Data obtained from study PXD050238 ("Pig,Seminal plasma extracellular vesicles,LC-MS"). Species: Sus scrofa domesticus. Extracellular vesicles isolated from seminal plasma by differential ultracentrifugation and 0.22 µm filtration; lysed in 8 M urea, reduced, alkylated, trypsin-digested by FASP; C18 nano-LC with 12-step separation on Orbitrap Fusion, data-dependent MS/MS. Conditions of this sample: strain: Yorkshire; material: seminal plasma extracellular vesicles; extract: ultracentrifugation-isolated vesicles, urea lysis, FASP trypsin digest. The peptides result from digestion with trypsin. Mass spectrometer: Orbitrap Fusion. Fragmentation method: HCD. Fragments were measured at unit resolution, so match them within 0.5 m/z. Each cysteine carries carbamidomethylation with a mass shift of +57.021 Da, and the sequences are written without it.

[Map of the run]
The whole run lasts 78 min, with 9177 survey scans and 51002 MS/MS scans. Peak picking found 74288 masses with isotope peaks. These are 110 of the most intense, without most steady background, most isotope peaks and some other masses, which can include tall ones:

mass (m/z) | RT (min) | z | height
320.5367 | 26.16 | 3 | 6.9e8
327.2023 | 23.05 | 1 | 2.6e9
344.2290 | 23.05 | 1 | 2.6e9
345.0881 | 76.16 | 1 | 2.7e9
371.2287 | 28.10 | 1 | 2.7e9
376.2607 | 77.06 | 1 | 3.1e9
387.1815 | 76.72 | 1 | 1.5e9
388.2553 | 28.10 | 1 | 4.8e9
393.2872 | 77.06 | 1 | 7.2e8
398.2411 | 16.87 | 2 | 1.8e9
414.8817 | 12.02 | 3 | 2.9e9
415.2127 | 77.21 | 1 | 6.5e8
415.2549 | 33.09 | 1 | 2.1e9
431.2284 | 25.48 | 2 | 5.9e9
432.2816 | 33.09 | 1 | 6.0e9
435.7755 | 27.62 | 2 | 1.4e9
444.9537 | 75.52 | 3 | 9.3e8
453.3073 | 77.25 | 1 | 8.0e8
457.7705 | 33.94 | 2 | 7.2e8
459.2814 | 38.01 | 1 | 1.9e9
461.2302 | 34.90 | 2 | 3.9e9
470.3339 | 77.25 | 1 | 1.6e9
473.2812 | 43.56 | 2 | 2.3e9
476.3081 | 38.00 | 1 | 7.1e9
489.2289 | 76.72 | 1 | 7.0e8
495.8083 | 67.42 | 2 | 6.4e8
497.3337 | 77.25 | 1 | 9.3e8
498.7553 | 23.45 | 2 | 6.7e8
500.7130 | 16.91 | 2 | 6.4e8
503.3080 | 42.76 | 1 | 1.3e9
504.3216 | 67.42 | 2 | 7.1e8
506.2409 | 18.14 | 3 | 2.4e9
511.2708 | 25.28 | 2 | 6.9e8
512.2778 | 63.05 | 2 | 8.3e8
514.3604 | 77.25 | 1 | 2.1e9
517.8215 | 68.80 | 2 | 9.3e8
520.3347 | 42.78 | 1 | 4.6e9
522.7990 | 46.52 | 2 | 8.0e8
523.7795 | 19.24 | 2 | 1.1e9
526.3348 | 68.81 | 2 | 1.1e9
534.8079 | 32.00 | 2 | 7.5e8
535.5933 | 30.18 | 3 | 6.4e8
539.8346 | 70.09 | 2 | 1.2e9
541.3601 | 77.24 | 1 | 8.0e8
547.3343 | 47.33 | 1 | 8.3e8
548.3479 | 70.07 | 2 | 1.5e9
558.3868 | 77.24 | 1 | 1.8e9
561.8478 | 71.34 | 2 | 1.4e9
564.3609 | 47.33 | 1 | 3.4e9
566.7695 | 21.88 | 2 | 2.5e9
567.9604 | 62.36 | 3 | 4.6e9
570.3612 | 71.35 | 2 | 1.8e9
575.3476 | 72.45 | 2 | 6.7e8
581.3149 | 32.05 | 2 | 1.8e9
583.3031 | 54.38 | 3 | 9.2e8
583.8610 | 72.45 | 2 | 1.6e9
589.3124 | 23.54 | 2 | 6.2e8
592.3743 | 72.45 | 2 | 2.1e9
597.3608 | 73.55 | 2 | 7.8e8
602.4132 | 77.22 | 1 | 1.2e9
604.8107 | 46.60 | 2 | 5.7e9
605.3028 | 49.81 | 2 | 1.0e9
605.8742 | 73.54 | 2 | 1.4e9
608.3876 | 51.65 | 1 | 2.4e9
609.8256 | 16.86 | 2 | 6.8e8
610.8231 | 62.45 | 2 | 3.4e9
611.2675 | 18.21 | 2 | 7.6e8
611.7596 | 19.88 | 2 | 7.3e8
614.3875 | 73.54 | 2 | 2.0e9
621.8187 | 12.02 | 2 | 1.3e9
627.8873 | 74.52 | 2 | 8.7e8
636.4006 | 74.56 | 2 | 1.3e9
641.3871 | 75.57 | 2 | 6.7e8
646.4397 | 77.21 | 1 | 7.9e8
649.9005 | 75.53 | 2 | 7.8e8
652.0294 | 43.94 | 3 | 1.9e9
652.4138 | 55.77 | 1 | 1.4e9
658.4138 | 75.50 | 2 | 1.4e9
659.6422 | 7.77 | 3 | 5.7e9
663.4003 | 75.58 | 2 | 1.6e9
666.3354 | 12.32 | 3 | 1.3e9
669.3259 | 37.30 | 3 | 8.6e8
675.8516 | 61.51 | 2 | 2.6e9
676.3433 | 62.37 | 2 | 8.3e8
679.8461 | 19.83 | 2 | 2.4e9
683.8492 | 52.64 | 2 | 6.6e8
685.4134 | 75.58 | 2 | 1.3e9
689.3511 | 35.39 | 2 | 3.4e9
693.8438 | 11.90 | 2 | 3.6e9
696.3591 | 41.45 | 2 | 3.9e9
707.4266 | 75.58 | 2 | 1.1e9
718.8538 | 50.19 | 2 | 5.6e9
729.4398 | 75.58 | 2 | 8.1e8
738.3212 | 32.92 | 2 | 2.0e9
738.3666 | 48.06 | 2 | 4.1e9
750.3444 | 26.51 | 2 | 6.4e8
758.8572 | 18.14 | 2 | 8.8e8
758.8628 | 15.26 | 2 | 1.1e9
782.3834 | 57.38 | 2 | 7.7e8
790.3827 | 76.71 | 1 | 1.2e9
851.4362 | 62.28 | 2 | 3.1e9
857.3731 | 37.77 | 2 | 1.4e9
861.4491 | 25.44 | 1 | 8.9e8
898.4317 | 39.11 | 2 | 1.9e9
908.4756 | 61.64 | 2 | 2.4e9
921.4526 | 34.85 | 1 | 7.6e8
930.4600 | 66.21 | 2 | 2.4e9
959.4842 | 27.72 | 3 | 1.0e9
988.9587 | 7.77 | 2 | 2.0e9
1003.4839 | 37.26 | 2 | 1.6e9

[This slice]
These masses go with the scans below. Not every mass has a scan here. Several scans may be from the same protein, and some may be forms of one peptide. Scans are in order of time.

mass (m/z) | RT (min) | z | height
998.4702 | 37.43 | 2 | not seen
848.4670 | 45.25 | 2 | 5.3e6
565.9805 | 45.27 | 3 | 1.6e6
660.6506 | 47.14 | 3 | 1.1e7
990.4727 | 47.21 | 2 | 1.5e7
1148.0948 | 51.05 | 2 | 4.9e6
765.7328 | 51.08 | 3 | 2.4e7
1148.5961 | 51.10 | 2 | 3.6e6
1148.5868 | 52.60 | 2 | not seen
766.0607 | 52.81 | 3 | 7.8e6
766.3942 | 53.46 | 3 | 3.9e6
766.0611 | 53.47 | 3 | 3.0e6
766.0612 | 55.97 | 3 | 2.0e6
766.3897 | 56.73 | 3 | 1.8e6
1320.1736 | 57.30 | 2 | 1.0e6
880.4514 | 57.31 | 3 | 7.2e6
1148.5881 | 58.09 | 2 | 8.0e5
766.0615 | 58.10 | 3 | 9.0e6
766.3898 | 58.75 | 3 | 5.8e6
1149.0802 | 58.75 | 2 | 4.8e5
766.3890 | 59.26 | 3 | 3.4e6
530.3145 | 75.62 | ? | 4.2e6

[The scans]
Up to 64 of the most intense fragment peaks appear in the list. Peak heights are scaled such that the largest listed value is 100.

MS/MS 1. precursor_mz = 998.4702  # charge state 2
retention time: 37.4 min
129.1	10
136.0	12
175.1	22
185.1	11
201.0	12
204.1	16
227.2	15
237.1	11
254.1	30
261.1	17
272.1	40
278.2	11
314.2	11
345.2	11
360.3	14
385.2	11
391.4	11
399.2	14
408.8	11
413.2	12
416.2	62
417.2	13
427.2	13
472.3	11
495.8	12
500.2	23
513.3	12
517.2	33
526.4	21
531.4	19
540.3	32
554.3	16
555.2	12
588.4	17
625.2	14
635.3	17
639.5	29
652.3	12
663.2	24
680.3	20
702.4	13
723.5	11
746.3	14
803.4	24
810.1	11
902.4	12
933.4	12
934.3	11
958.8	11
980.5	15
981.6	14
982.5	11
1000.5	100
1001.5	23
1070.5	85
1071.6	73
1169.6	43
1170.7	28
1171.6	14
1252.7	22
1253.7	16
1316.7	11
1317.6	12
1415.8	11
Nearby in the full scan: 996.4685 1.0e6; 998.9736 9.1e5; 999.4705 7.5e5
Rank 1: PSSMNYM[Oxidation]VAPVTGNDAGIR (firm)
Protein: Syndecan binding protein (SDCBP, A0A4X1SNY0)
Peak annotations:
  136.0 Imm-Y
  175.1 y1
  185.1 b2
  254.1 b3-H2O
  272.1 b3
  345.2 y3
  385.2 b4-H2O
  416.2 y4
  417.2 y4 iso1
  500.2 b5-NH3 or y10 2+
  517.2 b5
  652.3 a6
  663.2 b6-NH3
  680.3 b6
  702.4 y7
  803.4 y8
  902.4 y9
  1070.5 y11
  1071.6 y11 iso1
  1169.6 y12
  1170.7 y12 iso1
  1316.7 y13

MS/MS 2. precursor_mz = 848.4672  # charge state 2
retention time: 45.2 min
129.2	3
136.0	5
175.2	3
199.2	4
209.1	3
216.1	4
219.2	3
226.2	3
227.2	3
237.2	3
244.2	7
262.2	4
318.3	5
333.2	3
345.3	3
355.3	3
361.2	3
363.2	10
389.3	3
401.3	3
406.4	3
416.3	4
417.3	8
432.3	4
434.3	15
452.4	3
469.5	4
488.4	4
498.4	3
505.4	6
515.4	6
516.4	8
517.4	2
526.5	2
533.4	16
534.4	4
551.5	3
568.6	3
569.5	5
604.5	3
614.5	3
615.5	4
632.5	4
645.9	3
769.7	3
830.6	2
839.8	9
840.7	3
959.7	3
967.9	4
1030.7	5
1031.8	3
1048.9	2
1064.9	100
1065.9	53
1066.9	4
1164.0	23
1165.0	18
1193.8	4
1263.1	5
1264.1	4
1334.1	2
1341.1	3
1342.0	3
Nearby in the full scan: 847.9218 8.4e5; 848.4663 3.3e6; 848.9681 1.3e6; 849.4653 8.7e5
Rank 1: TNM[Oxidation]AVVPGAPVQGLVAR (firm)
Protein: Syndecan binding protein (SDCBP, A0A4X1SNY0)
Peak annotations:
  199.2 b2-NH3
  363.2 b3
  406.4 a4
  416.3 b4-H2O
  417.3 b4-NH3
  434.3 b4
  505.4 a5
  516.4 b5-NH3
  517.4 b5-NH3 iso1
  533.4 b5
  534.4 b5 iso1
  604.5 a6
  614.5 b6-H2O
  615.5 b6-NH3
  632.5 b6
  769.7 b8-NH3
  967.9 y10
  1064.9 y11
  1065.9 y11 iso1
  1164.0 y12
  1165.0 y12 iso1
  1263.1 y13
  1264.1 y13 iso1

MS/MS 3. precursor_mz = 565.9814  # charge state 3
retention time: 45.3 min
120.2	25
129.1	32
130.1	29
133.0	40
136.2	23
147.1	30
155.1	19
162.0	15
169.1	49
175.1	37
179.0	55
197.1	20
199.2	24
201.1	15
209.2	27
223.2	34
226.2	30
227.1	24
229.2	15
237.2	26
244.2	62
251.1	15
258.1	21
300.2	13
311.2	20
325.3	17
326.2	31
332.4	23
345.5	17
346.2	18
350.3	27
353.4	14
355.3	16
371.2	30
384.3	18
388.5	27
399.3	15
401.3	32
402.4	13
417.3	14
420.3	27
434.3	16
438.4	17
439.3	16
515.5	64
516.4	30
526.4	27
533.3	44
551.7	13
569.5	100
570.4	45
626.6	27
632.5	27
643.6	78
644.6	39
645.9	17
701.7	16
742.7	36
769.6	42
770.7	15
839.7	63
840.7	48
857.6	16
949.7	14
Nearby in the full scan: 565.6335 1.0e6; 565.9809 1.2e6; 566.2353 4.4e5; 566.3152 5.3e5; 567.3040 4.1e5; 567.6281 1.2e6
Rank 1: TNM[Oxidation]AVVPGAPVQGLVAR (firm)
Protein: Syndecan binding protein (SDCBP, A0A4X1SNY0)
Peak annotations:
  175.1 y1
  199.2 b2-NH3
  345.5 y3
  346.2 b3-NH3
  417.3 b4-NH3
  420.3 y8 2+ or b9-H2O 2+
  434.3 b4
  515.5 y5
  533.3 y11 2+ or b5
  626.6 y6-NH3
  632.5 b6
  643.6 y6
  644.6 y6 iso1
  742.7 y7
  839.7 y8
  857.6 b9

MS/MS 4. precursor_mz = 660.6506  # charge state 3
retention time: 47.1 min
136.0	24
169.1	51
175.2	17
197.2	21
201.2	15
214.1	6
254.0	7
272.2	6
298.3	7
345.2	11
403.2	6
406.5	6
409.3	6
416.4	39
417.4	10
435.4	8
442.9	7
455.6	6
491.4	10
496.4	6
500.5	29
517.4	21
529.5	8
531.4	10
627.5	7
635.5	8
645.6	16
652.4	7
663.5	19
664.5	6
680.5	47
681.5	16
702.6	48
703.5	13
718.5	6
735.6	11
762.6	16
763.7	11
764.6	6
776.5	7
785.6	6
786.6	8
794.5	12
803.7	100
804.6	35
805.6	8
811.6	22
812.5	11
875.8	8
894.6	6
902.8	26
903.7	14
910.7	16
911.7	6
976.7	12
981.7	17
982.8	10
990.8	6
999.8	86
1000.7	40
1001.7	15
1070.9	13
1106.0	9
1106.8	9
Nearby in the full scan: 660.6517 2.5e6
Relative to scan 1, the neutral mass is about 16.00 Da lighter. Shared peaks include scan 1's b5, b6, y4, y7, y8, y9 and y11.
Rank 1: PSSMNYMVAPVTGNDAGIR (firm)
Protein: Syndecan binding protein (SDCBP, A0A4X1SNY0)
Peak annotations:
  403.2 b4
  416.4 y4
  417.4 y4 iso1
  442.9 y9-H2O 2+
  491.4 b9 2+ or y10-H2O 2+
  500.5 y10 2+ or b5-NH3
  517.4 b5
  531.4 y5
  627.5 y6-H2O
  645.6 y6
  663.5 b6-NH3
  664.5 b6-NH3 iso1
  680.5 b6
  681.5 b6 iso1
  702.6 y7
  703.5 y7 iso1
  785.6 y8-H2O
  786.6 y8-NH3
  794.5 b7-NH3
  803.7 y8
  804.6 y8 iso1
  811.6 b7
  812.5 b7 iso1
  894.6 b18-H2O 2+
  902.8 y9
  910.7 b8
  911.7 b8 iso1
  981.7 b9 or y10-H2O
  999.8 y10
  1000.7 y10 iso1
  1070.9 y11

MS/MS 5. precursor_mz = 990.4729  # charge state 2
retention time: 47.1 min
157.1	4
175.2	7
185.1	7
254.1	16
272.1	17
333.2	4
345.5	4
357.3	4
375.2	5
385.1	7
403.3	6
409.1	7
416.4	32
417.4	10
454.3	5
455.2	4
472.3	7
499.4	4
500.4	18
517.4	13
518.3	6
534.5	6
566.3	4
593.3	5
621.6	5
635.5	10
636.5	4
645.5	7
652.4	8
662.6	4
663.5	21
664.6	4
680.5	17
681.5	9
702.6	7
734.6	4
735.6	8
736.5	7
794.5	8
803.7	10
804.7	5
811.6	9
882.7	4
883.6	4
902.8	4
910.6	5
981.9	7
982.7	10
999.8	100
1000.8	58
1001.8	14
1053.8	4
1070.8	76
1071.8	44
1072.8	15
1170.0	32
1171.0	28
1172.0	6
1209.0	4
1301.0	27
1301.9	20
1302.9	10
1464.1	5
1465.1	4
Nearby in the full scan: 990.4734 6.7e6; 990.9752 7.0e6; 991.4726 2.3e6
Same neutral mass as scan 4, in a different charge state and at about the same time. Shared peaks include scan 4's b8, y4, y6, y7, y8, y9, y10 and y11.
Rank 1: PSSMNYMVAPVTGNDAGIR (firm)
Protein: Syndecan binding protein (SDCBP, A0A4X1SNY0)
Peak annotations:
  175.2 y1
  272.1 b3
  345.5 y3
  403.3 b4
  416.4 y4
  417.4 y4 iso1
  499.4 b5-H2O
  500.4 b5-NH3
  517.4 b5
  518.3 b5 iso1
  645.5 y6
  652.4 a6
  662.6 b6-H2O
  663.5 b6-NH3
  664.6 b6-NH3 iso1
  680.5 b6
  681.5 b6 iso1
  702.6 y7
  794.5 b7-NH3
  803.7 y8
  804.7 y8 iso1
  811.6 b7
  882.7 a8
  902.8 y9
  910.6 b8
  999.8 y10
  1000.8 y10 iso1
  1053.8 y11-NH3
  1070.8 y11
  1071.8 y11 iso1
  1170.0 y12
  1171.0 y12 iso1
  1301.0 y13
  1301.9 y13 iso1
  1464.1 y14
  1465.1 y14 iso1

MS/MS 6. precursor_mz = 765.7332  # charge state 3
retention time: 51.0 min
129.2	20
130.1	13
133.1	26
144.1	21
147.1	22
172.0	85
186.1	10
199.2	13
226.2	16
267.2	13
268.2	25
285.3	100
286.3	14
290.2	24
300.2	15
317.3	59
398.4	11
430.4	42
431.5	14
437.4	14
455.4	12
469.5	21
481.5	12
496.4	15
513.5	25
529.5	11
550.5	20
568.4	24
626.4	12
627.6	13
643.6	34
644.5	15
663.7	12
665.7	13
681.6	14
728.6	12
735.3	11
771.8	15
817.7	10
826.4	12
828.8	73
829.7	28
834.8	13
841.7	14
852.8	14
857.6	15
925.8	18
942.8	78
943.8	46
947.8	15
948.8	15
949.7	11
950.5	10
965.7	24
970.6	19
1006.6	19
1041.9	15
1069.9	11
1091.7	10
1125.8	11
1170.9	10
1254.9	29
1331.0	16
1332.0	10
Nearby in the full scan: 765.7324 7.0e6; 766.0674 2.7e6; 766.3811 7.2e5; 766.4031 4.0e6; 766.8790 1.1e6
Rank 1: NGLLTEHSICEVNGQNVIGLK (firm)
Protein: Syndecan binding protein (SDCBP, A0A4X1SNY0)
Peak annotations:
  147.1 y1
  172.0 b2
  285.3 b3
  317.3 y3
  398.4 b4
  430.4 y4
  431.5 y4 iso1
  481.5 b5-H2O
  529.5 y5
  643.6 y6
  644.5 y6 iso1
  771.8 y7
  828.8 y8
  829.7 y8 iso1
  834.8 y15 2+
  852.8 b8
  942.8 y9
  943.8 y9 iso1
  965.7 b9
  1041.9 y10
  1125.8 b10
  1170.9 y11
  1254.9 b11
  1331.0 y12
  1332.0 y12 iso1

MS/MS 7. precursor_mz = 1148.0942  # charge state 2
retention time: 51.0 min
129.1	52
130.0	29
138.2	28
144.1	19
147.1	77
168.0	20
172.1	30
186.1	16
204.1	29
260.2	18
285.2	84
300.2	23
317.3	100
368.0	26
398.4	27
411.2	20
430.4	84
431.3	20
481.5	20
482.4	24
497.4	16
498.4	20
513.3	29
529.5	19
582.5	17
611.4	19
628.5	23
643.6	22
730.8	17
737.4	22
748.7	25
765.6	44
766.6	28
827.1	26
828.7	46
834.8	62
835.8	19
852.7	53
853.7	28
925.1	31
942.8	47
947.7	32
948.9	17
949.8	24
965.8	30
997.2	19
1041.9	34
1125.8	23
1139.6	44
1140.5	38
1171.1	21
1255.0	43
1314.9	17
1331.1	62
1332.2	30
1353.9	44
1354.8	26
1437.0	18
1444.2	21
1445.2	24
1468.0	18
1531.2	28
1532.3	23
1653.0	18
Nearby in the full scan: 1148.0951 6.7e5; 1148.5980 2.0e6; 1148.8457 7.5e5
The same neutral mass as scan 6, at another charge and at about the same time. The peaks in common include scan 6's y5, y6, y8, y9, y10, y11, y12 and y15 2+.
Rank 1: NGLLTEHSICEVNGQNVIGLK (firm)
Protein: Syndecan binding protein (SDCBP, A0A4X1SNY0)
Peak annotations:
  147.1 y1
  172.1 b2
  260.2 y2
  285.2 b3
  317.3 y3
  398.4 b4
  430.4 y4
  431.3 y4 iso1
  481.5 b5-H2O
  482.4 b5-NH3
  529.5 y5
  611.4 b6-NH3
  628.5 b6
  643.6 y6
  748.7 b7-NH3
  765.6 b7
  766.6 b7 iso1
  828.7 y8
  834.8 y15 2+
  852.7 b8
  853.7 b8 iso1
  942.8 y9
  947.7 b9-H2O
  948.9 b9-H2O iso1
  949.8 y17 2+
  965.8 b9
  1041.9 y10
  1125.8 b10
  1171.1 y11
  1255.0 b11
  1331.1 y12
  1332.2 y12 iso1
  1353.9 b12
  1354.8 b12 iso1
  1444.2 y13
  1445.2 y13 iso1
  1468.0 b13
  1531.2 y14
  1532.3 y14 iso1
  1653.0 b15

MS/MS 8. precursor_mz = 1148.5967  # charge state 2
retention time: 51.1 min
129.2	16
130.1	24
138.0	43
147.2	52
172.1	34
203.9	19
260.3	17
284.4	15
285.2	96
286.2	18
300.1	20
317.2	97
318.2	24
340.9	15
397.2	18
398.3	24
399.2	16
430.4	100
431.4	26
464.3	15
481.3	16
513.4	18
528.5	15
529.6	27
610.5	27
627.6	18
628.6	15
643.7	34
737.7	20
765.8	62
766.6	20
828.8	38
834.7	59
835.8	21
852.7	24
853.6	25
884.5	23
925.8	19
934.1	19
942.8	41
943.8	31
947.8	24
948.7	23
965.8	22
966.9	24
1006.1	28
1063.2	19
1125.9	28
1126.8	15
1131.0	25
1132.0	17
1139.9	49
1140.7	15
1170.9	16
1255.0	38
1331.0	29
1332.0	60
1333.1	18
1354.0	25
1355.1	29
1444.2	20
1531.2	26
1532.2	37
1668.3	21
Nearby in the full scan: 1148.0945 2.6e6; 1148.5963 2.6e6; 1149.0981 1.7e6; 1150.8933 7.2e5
Rank 1: NGLLTEHSICEVNGQNVIGLK as its M+1 isotope (firm)
Protein: Syndecan binding protein (SDCBP, A0A4X1SNY0)
Peak annotations:
  147.2 y1
  172.1 b2
  260.3 y2
  285.2 b3
  317.2 y3
  398.3 b4
  430.4 y4
  431.4 y4 iso1
  529.6 y5
  610.5 b6-H2O
  643.7 y6
  737.7 a7
  765.8 b7
  766.6 b7 iso1
  828.8 y8
  834.7 y15 2+ or b8-H2O
  852.7 b8
  925.8 y9-NH3
  942.8 y9
  943.8 y9 iso1
  947.8 b9-H2O
  965.8 b9
  1125.9 b10
  1126.8 b10 iso1
  1170.9 y11
  1255.0 b11
  1331.0 y12
  1354.0 b12
  1444.2 y13
  1531.2 y14
  1668.3 y15

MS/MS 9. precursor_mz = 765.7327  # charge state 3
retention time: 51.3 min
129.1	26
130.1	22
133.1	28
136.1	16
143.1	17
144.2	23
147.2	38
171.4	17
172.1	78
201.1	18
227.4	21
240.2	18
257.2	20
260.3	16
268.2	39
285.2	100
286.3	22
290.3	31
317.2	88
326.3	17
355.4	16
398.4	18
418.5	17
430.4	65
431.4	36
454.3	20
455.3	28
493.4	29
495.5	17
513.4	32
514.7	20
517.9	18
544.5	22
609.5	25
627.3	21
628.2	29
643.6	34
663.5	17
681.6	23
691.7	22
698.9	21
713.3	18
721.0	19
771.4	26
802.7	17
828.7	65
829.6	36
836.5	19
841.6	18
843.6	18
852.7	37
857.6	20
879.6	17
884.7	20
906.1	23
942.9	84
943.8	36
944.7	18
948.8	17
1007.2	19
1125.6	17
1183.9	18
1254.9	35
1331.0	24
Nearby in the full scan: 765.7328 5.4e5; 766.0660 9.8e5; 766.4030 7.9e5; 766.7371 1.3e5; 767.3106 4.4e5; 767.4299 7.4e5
Same precursor as scan 6 and at about the same time. The peaks in common include that scan's b11, y1, y3, y4, y6, y7, y8 and y9.
Rank 1: NGLLTEHSICEVNGQNVIGLK (firm)
Protein: Syndecan binding protein (SDCBP, A0A4X1SNY0)
Peak annotations:
  129.1 y1-H2O
  144.2 a2
  147.2 y1
  172.1 b2
  257.2 a3
  260.3 y2
  268.2 b3-NH3
  285.2 b3
  317.2 y3
  398.4 b4
  430.4 y4
  628.2 b11 2+ or b6
  643.6 y6
  771.4 y7
  828.7 y8
  829.6 y8 iso1
  852.7 b8
  942.9 y9
  943.8 y9 iso1
  1125.6 b10
  1254.9 b11

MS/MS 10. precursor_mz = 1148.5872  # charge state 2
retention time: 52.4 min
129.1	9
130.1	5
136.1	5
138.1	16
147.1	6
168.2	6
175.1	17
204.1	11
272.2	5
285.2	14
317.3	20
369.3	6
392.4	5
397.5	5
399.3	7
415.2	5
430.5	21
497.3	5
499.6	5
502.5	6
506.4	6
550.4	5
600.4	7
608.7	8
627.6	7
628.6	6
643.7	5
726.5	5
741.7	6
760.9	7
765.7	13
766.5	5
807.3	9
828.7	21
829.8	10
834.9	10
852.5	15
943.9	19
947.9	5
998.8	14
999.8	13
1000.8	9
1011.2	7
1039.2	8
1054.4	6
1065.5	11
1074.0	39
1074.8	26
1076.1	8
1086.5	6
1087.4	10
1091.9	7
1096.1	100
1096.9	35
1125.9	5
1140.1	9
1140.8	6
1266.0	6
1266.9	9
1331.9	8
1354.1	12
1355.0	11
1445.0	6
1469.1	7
Against scan 6, the neutral mass is about 0.98 Da heavier. Shared peaks include scan 6's b3, b8, b10, y1, y3, y4, y6 and y8.
Rank 1: NGLLTEHSICEVN[Deamidated]GQNVIGLK (good)
Protein: Syndecan binding protein (SDCBP, A0A4X1SNY0)
Peak annotations:
  147.1 y1
  285.2 b3
  317.3 y3
  430.5 y4
  499.6 b5
  600.4 a6
  643.7 y6
  765.7 b7
  828.7 y8
  829.8 y8 iso1
  852.5 b8
  943.9 y9
  1091.9 y20 2+
  1125.9 b10
  1331.9 y12
  1354.1 b12
  1355.0 b12 iso1
  1445.0 y13

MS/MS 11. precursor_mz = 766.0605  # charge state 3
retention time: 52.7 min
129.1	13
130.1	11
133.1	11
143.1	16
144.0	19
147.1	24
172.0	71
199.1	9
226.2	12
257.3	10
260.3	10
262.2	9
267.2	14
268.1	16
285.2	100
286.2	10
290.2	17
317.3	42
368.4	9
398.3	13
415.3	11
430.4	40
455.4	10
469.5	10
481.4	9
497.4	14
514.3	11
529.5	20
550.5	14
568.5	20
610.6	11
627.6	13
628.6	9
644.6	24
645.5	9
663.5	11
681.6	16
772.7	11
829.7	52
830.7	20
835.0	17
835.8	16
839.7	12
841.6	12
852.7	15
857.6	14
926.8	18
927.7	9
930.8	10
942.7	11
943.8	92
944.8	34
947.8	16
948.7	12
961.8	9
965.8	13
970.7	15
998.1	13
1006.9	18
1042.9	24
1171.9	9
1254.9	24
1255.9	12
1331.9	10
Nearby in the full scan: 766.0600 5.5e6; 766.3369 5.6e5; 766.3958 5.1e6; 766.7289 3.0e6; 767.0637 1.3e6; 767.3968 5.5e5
Same neutral mass as scan 10, at another charge and at about the same time. A modification may sit on another residue here, which would move the fragments between the two sites. The peaks in common include that scan's b3, b8, y1, y3, y4, y9 and y12.
Rank 1: NGLLTEHSICEVNGQN[Deamidated]VIGLK (good)
Protein: Syndecan binding protein (SDCBP, A0A4X1SNY0)
Peak annotations:
  147.1 y1
  172.0 b2
  257.3 a3
  260.3 y2
  285.2 b3
  317.3 y3
  398.3 b4
  430.4 y4
  481.4 b5-H2O
  529.5 y5
  644.6 y6
  645.5 y6 iso1
  772.7 y7
  829.7 y8
  830.7 y8 iso1
  835.0 y15 2+
  852.7 b8
  943.8 y9
  944.8 y9 iso1
  965.8 b9
  1006.9 y18 2+
  1042.9 y10
  1171.9 y11
  1254.9 b11
  1255.9 b11 iso1
  1331.9 y12

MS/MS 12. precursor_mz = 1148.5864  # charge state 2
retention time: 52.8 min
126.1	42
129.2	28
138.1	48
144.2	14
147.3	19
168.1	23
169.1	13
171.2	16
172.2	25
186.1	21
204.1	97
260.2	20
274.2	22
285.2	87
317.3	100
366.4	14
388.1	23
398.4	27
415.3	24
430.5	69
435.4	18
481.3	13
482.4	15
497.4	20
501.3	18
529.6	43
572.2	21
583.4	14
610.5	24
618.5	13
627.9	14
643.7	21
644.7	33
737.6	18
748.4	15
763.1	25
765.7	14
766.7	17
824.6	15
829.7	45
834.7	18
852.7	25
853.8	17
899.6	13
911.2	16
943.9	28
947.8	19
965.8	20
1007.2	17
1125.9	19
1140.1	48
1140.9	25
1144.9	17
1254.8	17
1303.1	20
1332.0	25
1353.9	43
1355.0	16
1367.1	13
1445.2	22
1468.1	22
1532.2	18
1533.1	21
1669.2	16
The same neutral mass as scan 11, in a different charge state and at about the same time. Recurring here: scan 11's y2, y3, y4, y5, y6, y8, y9 and y12.
Rank 1: NGLLTEHSICEVNGQN[Deamidated]VIGLK (good) / NGLLTEHSICEVNGQ[Deamidated]NVIGLK (speculative) / NGLLTEHSICEVN[Deamidated]GQNVIGLK (speculative)
Protein: Syndecan binding protein (SDCBP, A0A4X1SNY0)
Peak annotations, assuming the first:
  129.2 y1-H2O
  144.2 a2
  147.3 y1
  172.2 b2
  260.2 y2
  285.2 b3
  317.3 y3
  398.4 b4
  430.5 y4
  481.3 b5-H2O
  482.4 b5-NH3
  529.6 y5
  610.5 b6-H2O
  644.7 y6
  737.6 a7
  748.4 b7-NH3
  763.1 b14 2+
  765.7 b7
  766.7 y14 2+
  824.6 a8
  829.7 y8
  834.7 b8-H2O
  852.7 b8
  853.8 b8 iso1
  899.6 y16 2+
  943.9 y9
  947.8 b9-H2O
  965.8 b9
  1125.9 b10
  1140.1 parent-H2O 2+
  1254.8 b11
  1332.0 y12
  1353.9 b12
  1355.0 b12 iso1
  1445.2 y13
  1468.1 b13
  1532.2 y14
  1533.1 y14 iso1
  1669.2 y15

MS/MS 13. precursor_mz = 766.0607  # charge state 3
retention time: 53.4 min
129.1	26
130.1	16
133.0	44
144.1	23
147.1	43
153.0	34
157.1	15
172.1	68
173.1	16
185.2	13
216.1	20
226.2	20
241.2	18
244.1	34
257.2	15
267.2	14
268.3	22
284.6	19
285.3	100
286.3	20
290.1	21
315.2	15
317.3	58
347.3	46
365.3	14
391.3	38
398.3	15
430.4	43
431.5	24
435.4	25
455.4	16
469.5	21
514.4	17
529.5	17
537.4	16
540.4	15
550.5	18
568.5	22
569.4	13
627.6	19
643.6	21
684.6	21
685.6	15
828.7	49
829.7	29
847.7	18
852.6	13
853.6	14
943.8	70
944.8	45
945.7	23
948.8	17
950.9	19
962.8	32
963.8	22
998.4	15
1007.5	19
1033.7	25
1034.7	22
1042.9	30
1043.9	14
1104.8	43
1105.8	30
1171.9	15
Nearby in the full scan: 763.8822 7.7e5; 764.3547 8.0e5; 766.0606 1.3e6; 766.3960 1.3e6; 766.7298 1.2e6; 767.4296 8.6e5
Same neutral mass as scan 10, at another charge. Recurring here: scan 10's b3, b8, y1, y3, y4, y6, y8 and y9.
Rank 1: NGLLTEHSICEVN[Deamidated]GQNVIGLK (good)
Protein: Syndecan binding protein (SDCBP, A0A4X1SNY0)
Peak annotations:
  144.1 a2
  147.1 y1
  172.1 b2
  257.2 a3
  267.2 b3-H2O
  268.3 b3-NH3
  285.3 b3
  317.3 y3
  398.3 b4
  430.4 y4
  529.5 y5
  643.6 y6
  828.7 y8
  829.7 y8 iso1
  852.6 b8
  943.8 y9
  944.8 y9 iso1
  1042.9 y10
  1043.9 y10 iso1
  1171.9 y11

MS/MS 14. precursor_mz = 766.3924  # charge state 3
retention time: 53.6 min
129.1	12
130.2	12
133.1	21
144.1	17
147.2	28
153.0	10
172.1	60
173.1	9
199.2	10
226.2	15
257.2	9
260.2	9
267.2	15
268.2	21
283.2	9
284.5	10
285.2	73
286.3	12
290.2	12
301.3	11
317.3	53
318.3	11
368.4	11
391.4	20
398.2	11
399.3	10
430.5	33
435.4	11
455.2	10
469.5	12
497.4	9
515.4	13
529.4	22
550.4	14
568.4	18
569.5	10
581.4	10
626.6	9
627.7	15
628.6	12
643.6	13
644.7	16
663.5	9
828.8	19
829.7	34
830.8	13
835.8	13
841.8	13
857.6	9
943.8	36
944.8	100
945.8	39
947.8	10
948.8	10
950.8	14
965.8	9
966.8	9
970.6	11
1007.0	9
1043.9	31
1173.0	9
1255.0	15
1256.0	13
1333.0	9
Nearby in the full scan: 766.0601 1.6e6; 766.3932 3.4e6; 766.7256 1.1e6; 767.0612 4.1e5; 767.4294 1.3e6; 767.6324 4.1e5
Compared with scan 13, this peptide measures about 1.00 Da heavier. Recurring here: that scan's b2, b3, y1, y3, y4 and y5.
Rank 1: NGLLTEHSICEVN[Deamidated]GQN[Deamidated]VIGLK (fair) / NGLLTEHSICEVN[Deamidated]GQ[Deamidated]NVIGLK (speculative)
Protein: Syndecan binding protein (SDCBP, A0A4X1SNY0)
Peak annotations, assuming the first:
  147.2 y1
  172.1 b2
  260.2 y2
  285.2 b3
  317.3 y3
  430.5 y4
  529.4 y5
  626.6 y6-H2O
  644.7 y6
  829.7 y8
  830.8 y8 iso1
  835.8 y15 2+
  944.8 y9
  945.8 y9 iso1
  947.8 b9-H2O
  950.8 y17 2+
  965.8 b9
  1043.9 y10
  1173.0 y11
  1255.0 b11
  1256.0 b11 iso1
  1333.0 y12

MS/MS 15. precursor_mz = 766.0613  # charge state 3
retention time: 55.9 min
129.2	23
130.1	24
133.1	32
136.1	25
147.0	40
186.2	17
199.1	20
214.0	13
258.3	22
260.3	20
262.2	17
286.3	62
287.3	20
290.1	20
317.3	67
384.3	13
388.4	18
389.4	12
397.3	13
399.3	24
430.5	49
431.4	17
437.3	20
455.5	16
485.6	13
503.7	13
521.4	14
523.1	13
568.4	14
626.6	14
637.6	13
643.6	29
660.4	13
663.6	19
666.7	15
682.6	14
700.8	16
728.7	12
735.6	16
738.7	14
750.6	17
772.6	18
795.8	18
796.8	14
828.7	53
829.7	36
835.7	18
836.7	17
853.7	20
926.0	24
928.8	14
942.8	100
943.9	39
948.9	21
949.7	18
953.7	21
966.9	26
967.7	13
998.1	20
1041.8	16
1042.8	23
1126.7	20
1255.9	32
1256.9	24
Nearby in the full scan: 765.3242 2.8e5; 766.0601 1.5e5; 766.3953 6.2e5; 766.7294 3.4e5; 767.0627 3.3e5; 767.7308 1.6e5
The same precursor as scan 13, but 2 min later. A modification may sit on another residue here, which would move the fragments between the two sites. Recurring here: scan 13's y1, y3, y4, y6 and y8.
Rank 1: N[Deamidated]GLLTEHSICEVNGQNVIGLK (firm)
Protein: Syndecan binding protein (SDCBP, A0A4X1SNY0)
Peak annotations:
  129.2 y1-H2O
  147.0 y1
  258.3 a3
  260.3 y2
  286.3 b3
  317.3 y3
  399.3 b4
  430.5 y4
  431.4 y4 iso1
  521.4 y10 2+
  626.6 y6-NH3
  643.6 y6
  828.7 y8
  829.7 y8 iso1
  853.7 b8
  942.8 y9
  943.9 y9 iso1
  1041.8 y10
  1126.7 b10
  1255.9 b11
  1256.9 b11 iso1

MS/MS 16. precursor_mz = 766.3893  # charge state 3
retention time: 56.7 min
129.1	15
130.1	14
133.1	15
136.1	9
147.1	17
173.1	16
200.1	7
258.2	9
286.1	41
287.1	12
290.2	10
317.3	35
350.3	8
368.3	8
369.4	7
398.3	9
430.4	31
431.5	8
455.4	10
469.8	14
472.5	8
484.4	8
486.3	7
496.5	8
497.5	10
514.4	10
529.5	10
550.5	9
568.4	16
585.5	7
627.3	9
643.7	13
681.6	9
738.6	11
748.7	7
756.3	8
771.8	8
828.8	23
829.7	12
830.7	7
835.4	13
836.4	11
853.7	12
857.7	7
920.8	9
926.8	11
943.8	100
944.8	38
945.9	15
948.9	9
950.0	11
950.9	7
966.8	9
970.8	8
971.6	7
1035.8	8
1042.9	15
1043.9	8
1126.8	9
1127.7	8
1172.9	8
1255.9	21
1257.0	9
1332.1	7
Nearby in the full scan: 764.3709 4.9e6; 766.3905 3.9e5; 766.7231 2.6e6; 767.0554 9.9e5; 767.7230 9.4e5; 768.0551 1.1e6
Relative to scan 15, the neutral mass is about 0.98 Da heavier. Shared peaks include that scan's b8, b10, b11, y1, y3, y4, y6 and y8.
Rank 1: N[Deamidated]GLLTEHSICEVN[Deamidated]GQNVIGLK (good)
Protein: Syndecan binding protein (SDCBP, A0A4X1SNY0)
Peak annotations:
  147.1 y1
  173.1 b2
  286.1 b3
  317.3 y3
  430.4 y4
  431.5 y4 iso1
  529.5 y5
  643.7 y6
  738.6 a7
  748.7 b7-H2O
  771.8 y7
  828.8 y8
  829.7 y8 iso1
  853.7 b8
  943.8 y9
  944.8 y9 iso1
  966.8 b9
  1042.9 y10
  1043.9 y10 iso1
  1126.8 b10
  1127.7 b10 iso1
  1255.9 b11
  1257.0 b11 iso1
  1332.1 y12

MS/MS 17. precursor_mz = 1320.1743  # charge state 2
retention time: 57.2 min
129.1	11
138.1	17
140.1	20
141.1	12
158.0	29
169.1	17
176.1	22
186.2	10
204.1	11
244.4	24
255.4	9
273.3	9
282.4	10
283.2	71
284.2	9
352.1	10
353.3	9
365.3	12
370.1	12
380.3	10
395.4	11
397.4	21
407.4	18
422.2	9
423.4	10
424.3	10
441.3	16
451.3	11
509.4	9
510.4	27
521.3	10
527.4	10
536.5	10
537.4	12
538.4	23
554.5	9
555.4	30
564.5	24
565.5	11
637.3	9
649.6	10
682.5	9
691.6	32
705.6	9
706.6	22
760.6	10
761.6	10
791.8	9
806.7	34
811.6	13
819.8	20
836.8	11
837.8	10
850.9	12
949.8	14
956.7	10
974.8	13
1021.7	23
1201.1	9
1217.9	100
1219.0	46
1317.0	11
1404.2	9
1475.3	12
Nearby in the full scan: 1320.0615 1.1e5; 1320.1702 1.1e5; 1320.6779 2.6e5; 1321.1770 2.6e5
Rank 1: SANPANPAILSEASVPVSQDGNLYPK (firm)
Protein: Syndecan binding protein (SDCBP, A0A4X1SNY0)
Peak annotations:
  244.4 y2
  255.4 b3-H2O
  273.3 b3
  370.1 b4
  407.4 y3
  423.4 b5-H2O
  424.3 b5-NH3
  441.3 b5
  527.4 a6
  537.4 b6-H2O
  538.4 b6-NH3
  555.4 b6
  691.6 y6
  705.6 b8-H2O
  706.6 b8-NH3
  806.7 y7
  836.8 b9
  949.8 b10
  1021.7 y9
  1217.9 y11
  1219.0 y11 iso1
  1317.0 y12

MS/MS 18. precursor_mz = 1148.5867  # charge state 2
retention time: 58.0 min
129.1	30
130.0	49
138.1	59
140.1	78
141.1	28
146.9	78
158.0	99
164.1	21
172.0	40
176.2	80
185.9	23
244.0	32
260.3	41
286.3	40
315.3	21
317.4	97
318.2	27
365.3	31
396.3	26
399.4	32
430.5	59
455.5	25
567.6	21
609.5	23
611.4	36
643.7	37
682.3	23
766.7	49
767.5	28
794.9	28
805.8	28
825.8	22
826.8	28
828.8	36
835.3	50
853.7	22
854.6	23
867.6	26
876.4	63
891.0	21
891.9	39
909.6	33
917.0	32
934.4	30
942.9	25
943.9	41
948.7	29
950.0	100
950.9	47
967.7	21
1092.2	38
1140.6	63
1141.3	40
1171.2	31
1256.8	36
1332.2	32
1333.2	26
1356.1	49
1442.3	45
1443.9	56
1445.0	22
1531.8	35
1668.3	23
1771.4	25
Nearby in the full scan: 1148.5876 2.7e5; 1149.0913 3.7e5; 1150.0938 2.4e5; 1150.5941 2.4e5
Same precursor as scan 12, but 5 min later. A modification may sit on another residue here, which would move the fragments between the two sites. Shared peaks include that scan's y2, y3 and y4.
Rank 1: N[Deamidated]GLLTEHSICEVNGQNVIGLK (fair)
Protein: Syndecan binding protein (SDCBP, A0A4X1SNY0), if the peptide is right
Peak annotations:
  260.3 y2
  286.3 b3
  317.4 y3
  399.4 b4
  430.5 y4
  611.4 b6-H2O
  643.7 y6
  766.7 b7
  767.5 b7 iso1
  825.8 y15-H2O 2+ or a8
  828.8 y8
  853.7 b8
  934.4 b17 2+
  942.9 y9
  948.7 b9-H2O
  1443.9 y13
  1445.0 y13 iso1
  1668.3 y15

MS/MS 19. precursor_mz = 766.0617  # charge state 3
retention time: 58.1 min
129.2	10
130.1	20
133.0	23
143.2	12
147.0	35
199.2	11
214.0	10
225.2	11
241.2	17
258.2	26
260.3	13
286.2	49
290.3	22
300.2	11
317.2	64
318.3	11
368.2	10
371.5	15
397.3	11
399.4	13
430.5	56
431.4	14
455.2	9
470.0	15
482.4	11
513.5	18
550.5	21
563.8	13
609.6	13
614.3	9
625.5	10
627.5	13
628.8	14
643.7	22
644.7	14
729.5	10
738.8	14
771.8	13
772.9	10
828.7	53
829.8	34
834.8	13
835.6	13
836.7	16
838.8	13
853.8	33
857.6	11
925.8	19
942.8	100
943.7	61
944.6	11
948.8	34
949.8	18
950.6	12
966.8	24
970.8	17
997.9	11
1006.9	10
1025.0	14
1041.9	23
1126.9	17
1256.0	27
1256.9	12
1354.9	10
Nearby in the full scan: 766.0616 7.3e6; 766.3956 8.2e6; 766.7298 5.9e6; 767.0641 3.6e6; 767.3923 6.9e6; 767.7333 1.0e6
Same precursor as scan 15, but 2 min later. Recurring here: scan 15's y1, y2, y3, y4, y6, y8, y9 and y10.
Rank 1: N[Deamidated]GLLTEHSICEVNGQNVIGLK (firm)
Protein: Syndecan binding protein (SDCBP, A0A4X1SNY0)
Peak annotations:
  147.0 y1
  260.3 y2
  286.2 b3
  317.2 y3
  371.5 a4
  399.4 b4
  430.5 y4
  431.4 y4 iso1
  482.4 b5-H2O
  643.7 y6
  771.8 y7
  828.7 y8
  829.8 y8 iso1
  834.8 y15 2+
  836.7 b8-NH3
  853.8 b8
  942.8 y9
  943.7 y9 iso1
  948.8 b9-H2O
  966.8 b9
  1041.9 y10
  1126.9 b10
  1256.0 b11
  1256.9 b11 iso1
  1354.9 b12

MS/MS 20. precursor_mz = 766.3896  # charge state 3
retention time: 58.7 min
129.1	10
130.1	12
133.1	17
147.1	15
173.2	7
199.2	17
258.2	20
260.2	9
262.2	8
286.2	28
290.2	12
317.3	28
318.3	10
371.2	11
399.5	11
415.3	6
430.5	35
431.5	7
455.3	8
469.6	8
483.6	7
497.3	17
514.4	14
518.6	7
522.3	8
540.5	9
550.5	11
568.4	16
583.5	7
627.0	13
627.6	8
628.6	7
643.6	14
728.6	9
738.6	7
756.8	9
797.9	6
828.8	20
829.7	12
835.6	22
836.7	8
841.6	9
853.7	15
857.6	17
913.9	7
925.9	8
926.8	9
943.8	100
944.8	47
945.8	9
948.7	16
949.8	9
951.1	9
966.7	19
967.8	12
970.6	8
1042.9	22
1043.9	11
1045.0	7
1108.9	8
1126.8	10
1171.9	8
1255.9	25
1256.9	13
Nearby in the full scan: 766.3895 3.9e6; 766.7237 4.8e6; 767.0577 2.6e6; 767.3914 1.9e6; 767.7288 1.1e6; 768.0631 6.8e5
Same precursor as scan 16, but 2 min later. The peaks in common include that scan's b11, y1, y3, y4, y6, y8, y9 and y10.
Rank 1: N[Deamidated]GLLTEHSICEVN[Deamidated]GQNVIGLK (good)
Protein: Syndecan binding protein (SDCBP, A0A4X1SNY0)
Peak annotations:
  147.1 y1
  173.2 b2
  260.2 y2
  286.2 b3
  317.3 y3
  399.5 b4
  430.5 y4
  431.5 y4 iso1
  483.6 b5-NH3
  522.3 y10 2+
  643.6 y6
  738.6 a7
  828.8 y8
  829.7 y8 iso1
  853.7 b8
  925.9 b17-H2O 2+ or y9-H2O
  943.8 y9
  944.8 y9 iso1
  948.7 b9-H2O
  949.8 b9-H2O iso1
  966.7 b9
  967.8 b9 iso1
  1042.9 y10
  1043.9 y10 iso1
  1126.8 b10
  1171.9 y11
  1255.9 b11
  1256.9 b11 iso1

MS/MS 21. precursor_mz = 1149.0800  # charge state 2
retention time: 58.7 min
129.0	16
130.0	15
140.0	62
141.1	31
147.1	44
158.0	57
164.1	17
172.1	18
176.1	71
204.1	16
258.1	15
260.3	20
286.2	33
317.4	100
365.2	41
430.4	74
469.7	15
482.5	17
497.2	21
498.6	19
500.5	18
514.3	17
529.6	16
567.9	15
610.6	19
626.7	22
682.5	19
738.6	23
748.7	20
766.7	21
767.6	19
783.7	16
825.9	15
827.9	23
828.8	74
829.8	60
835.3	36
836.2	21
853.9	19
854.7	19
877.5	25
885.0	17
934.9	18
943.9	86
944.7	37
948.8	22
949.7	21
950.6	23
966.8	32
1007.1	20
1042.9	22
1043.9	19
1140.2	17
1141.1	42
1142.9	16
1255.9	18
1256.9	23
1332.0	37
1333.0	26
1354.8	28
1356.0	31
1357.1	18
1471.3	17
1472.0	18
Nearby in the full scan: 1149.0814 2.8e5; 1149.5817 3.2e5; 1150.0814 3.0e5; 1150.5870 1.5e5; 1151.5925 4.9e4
The same neutral mass as scan 16, in a different charge state, but 2 min later. Shared peaks include that scan's y1, y3, y4, y5, y8, y9, y10 and y12.
Rank 1: N[Deamidated]GLLTEHSICEVN[Deamidated]GQNVIGLK (fair)
Protein: Syndecan binding protein (SDCBP, A0A4X1SNY0), if the peptide is right
Peak annotations:
  147.1 y1
  258.1 a3
  260.3 y2
  286.2 b3
  317.4 y3
  430.4 y4
  482.5 b5-H2O
  500.5 b5
  529.6 y5
  738.6 a7
  766.7 b7 or y14 2+
  828.8 y8
  835.3 y15 2+
  885.0 b16 2+
  943.9 y9
  944.7 y9 iso1
  948.8 b9-H2O
  966.8 b9
  1042.9 y10
  1140.2 parent-H2O 2+
  1255.9 b11
  1332.0 y12
  1333.0 y12 iso1
  1354.8 b12

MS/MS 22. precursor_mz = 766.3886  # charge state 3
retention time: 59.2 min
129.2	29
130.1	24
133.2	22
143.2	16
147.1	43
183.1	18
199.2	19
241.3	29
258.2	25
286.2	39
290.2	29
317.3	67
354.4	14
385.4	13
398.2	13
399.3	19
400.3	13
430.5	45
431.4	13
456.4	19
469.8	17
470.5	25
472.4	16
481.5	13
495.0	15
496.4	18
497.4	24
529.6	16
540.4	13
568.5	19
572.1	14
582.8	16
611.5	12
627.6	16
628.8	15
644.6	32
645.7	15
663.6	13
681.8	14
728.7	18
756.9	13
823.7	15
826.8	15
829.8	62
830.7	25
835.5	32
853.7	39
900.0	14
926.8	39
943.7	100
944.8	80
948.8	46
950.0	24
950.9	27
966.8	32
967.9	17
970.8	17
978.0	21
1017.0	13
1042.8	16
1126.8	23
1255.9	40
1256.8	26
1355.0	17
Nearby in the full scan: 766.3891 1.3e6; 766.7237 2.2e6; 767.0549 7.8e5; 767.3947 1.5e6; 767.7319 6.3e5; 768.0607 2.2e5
The same precursor as scan 16, but 3 min later. A modification may sit on another residue here, which would move the fragments between the two sites. Recurring here: scan 16's b10, b11, y1, y3, y4, y5, y9 and y10.
Rank 1: N[Deamidated]GLLTEHSICEVNGQN[Deamidated]VIGLK (good)
Protein: Syndecan binding protein (SDCBP, A0A4X1SNY0)
Peak annotations:
  147.1 y1
  286.2 b3
  317.3 y3
  399.3 b4
  430.5 y4
  431.4 y4 iso1
  529.6 y5
  611.5 b6-H2O
  627.6 y6-NH3
  644.6 y6
  645.7 y6 iso1
  829.8 y8
  830.7 y8 iso1
  853.7 b8
  943.7 y9
  948.8 b9-H2O
  950.0 b9-H2O iso1
  966.8 b9
  967.9 b9 iso1
  1042.8 y10
  1126.8 b10
  1255.9 b11
  1256.8 b11 iso1
  1355.0 b12

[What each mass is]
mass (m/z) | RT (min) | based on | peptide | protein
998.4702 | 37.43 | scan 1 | PSSMNYM[Oxidation]VAPVTGNDAGIR | SDCBP
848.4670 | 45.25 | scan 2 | TNM[Oxidation]AVVPGAPVQGLVAR | SDCBP
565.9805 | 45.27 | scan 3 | TNM[Oxidation]AVVPGAPVQGLVAR | SDCBP
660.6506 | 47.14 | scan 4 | PSSMNYMVAPVTGNDAGIR | SDCBP
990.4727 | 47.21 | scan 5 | PSSMNYMVAPVTGNDAGIR | SDCBP
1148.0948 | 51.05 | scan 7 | NGLLTEHSICEVNGQNVIGLK | SDCBP
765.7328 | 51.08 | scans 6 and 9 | NGLLTEHSICEVNGQNVIGLK | SDCBP
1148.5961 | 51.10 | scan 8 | NGLLTEHSICEVNGQNVIGLK as its M+1 isotope | SDCBP
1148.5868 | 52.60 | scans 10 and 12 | NGLLTEHSICEVN[Deamidated]GQNVIGLK | SDCBP
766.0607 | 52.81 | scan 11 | NGLLTEHSICEVNGQN[Deamidated]VIGLK | SDCBP
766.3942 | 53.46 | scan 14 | NGLLTEHSICEVN[Deamidated]GQN[Deamidated]VIGLK (site uncertain) | SDCBP
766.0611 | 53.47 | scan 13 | NGLLTEHSICEVN[Deamidated]GQNVIGLK | SDCBP
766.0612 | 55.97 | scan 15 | N[Deamidated]GLLTEHSICEVNGQNVIGLK | SDCBP
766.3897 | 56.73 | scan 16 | N[Deamidated]GLLTEHSICEVN[Deamidated]GQNVIGLK | SDCBP
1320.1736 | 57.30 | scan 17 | SANPANPAILSEASVPVSQDGNLYPK | SDCBP
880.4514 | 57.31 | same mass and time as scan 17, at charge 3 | SANPANPAILSEASVPVSQDGNLYPK | SDCBP
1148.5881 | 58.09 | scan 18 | N[Deamidated]GLLTEHSICEVNGQNVIGLK (uncertain) | SDCBP, if the peptide is right
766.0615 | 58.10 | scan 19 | N[Deamidated]GLLTEHSICEVNGQNVIGLK | SDCBP
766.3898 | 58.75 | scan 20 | N[Deamidated]GLLTEHSICEVN[Deamidated]GQNVIGLK | SDCBP
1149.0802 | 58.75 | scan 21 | N[Deamidated]GLLTEHSICEVN[Deamidated]GQNVIGLK (uncertain) | SDCBP, if the peptide is right
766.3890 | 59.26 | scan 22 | N[Deamidated]GLLTEHSICEVNGQN[Deamidated]VIGLK | SDCBP
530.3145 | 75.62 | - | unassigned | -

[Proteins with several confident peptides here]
- Scans 1, 2, 3, 4, 5, 6, 7, 8, 9, 10, 11, 12, 13, 14, 15, 16, 17, 19, 20 and 22: 4 peptides of Syndecan binding protein (SDCBP, A0A4X1SNY0). These scans cover residues 23-48, 68-103 and 229-249 of its 297 residues. Scans 18 and 21 may belong here too.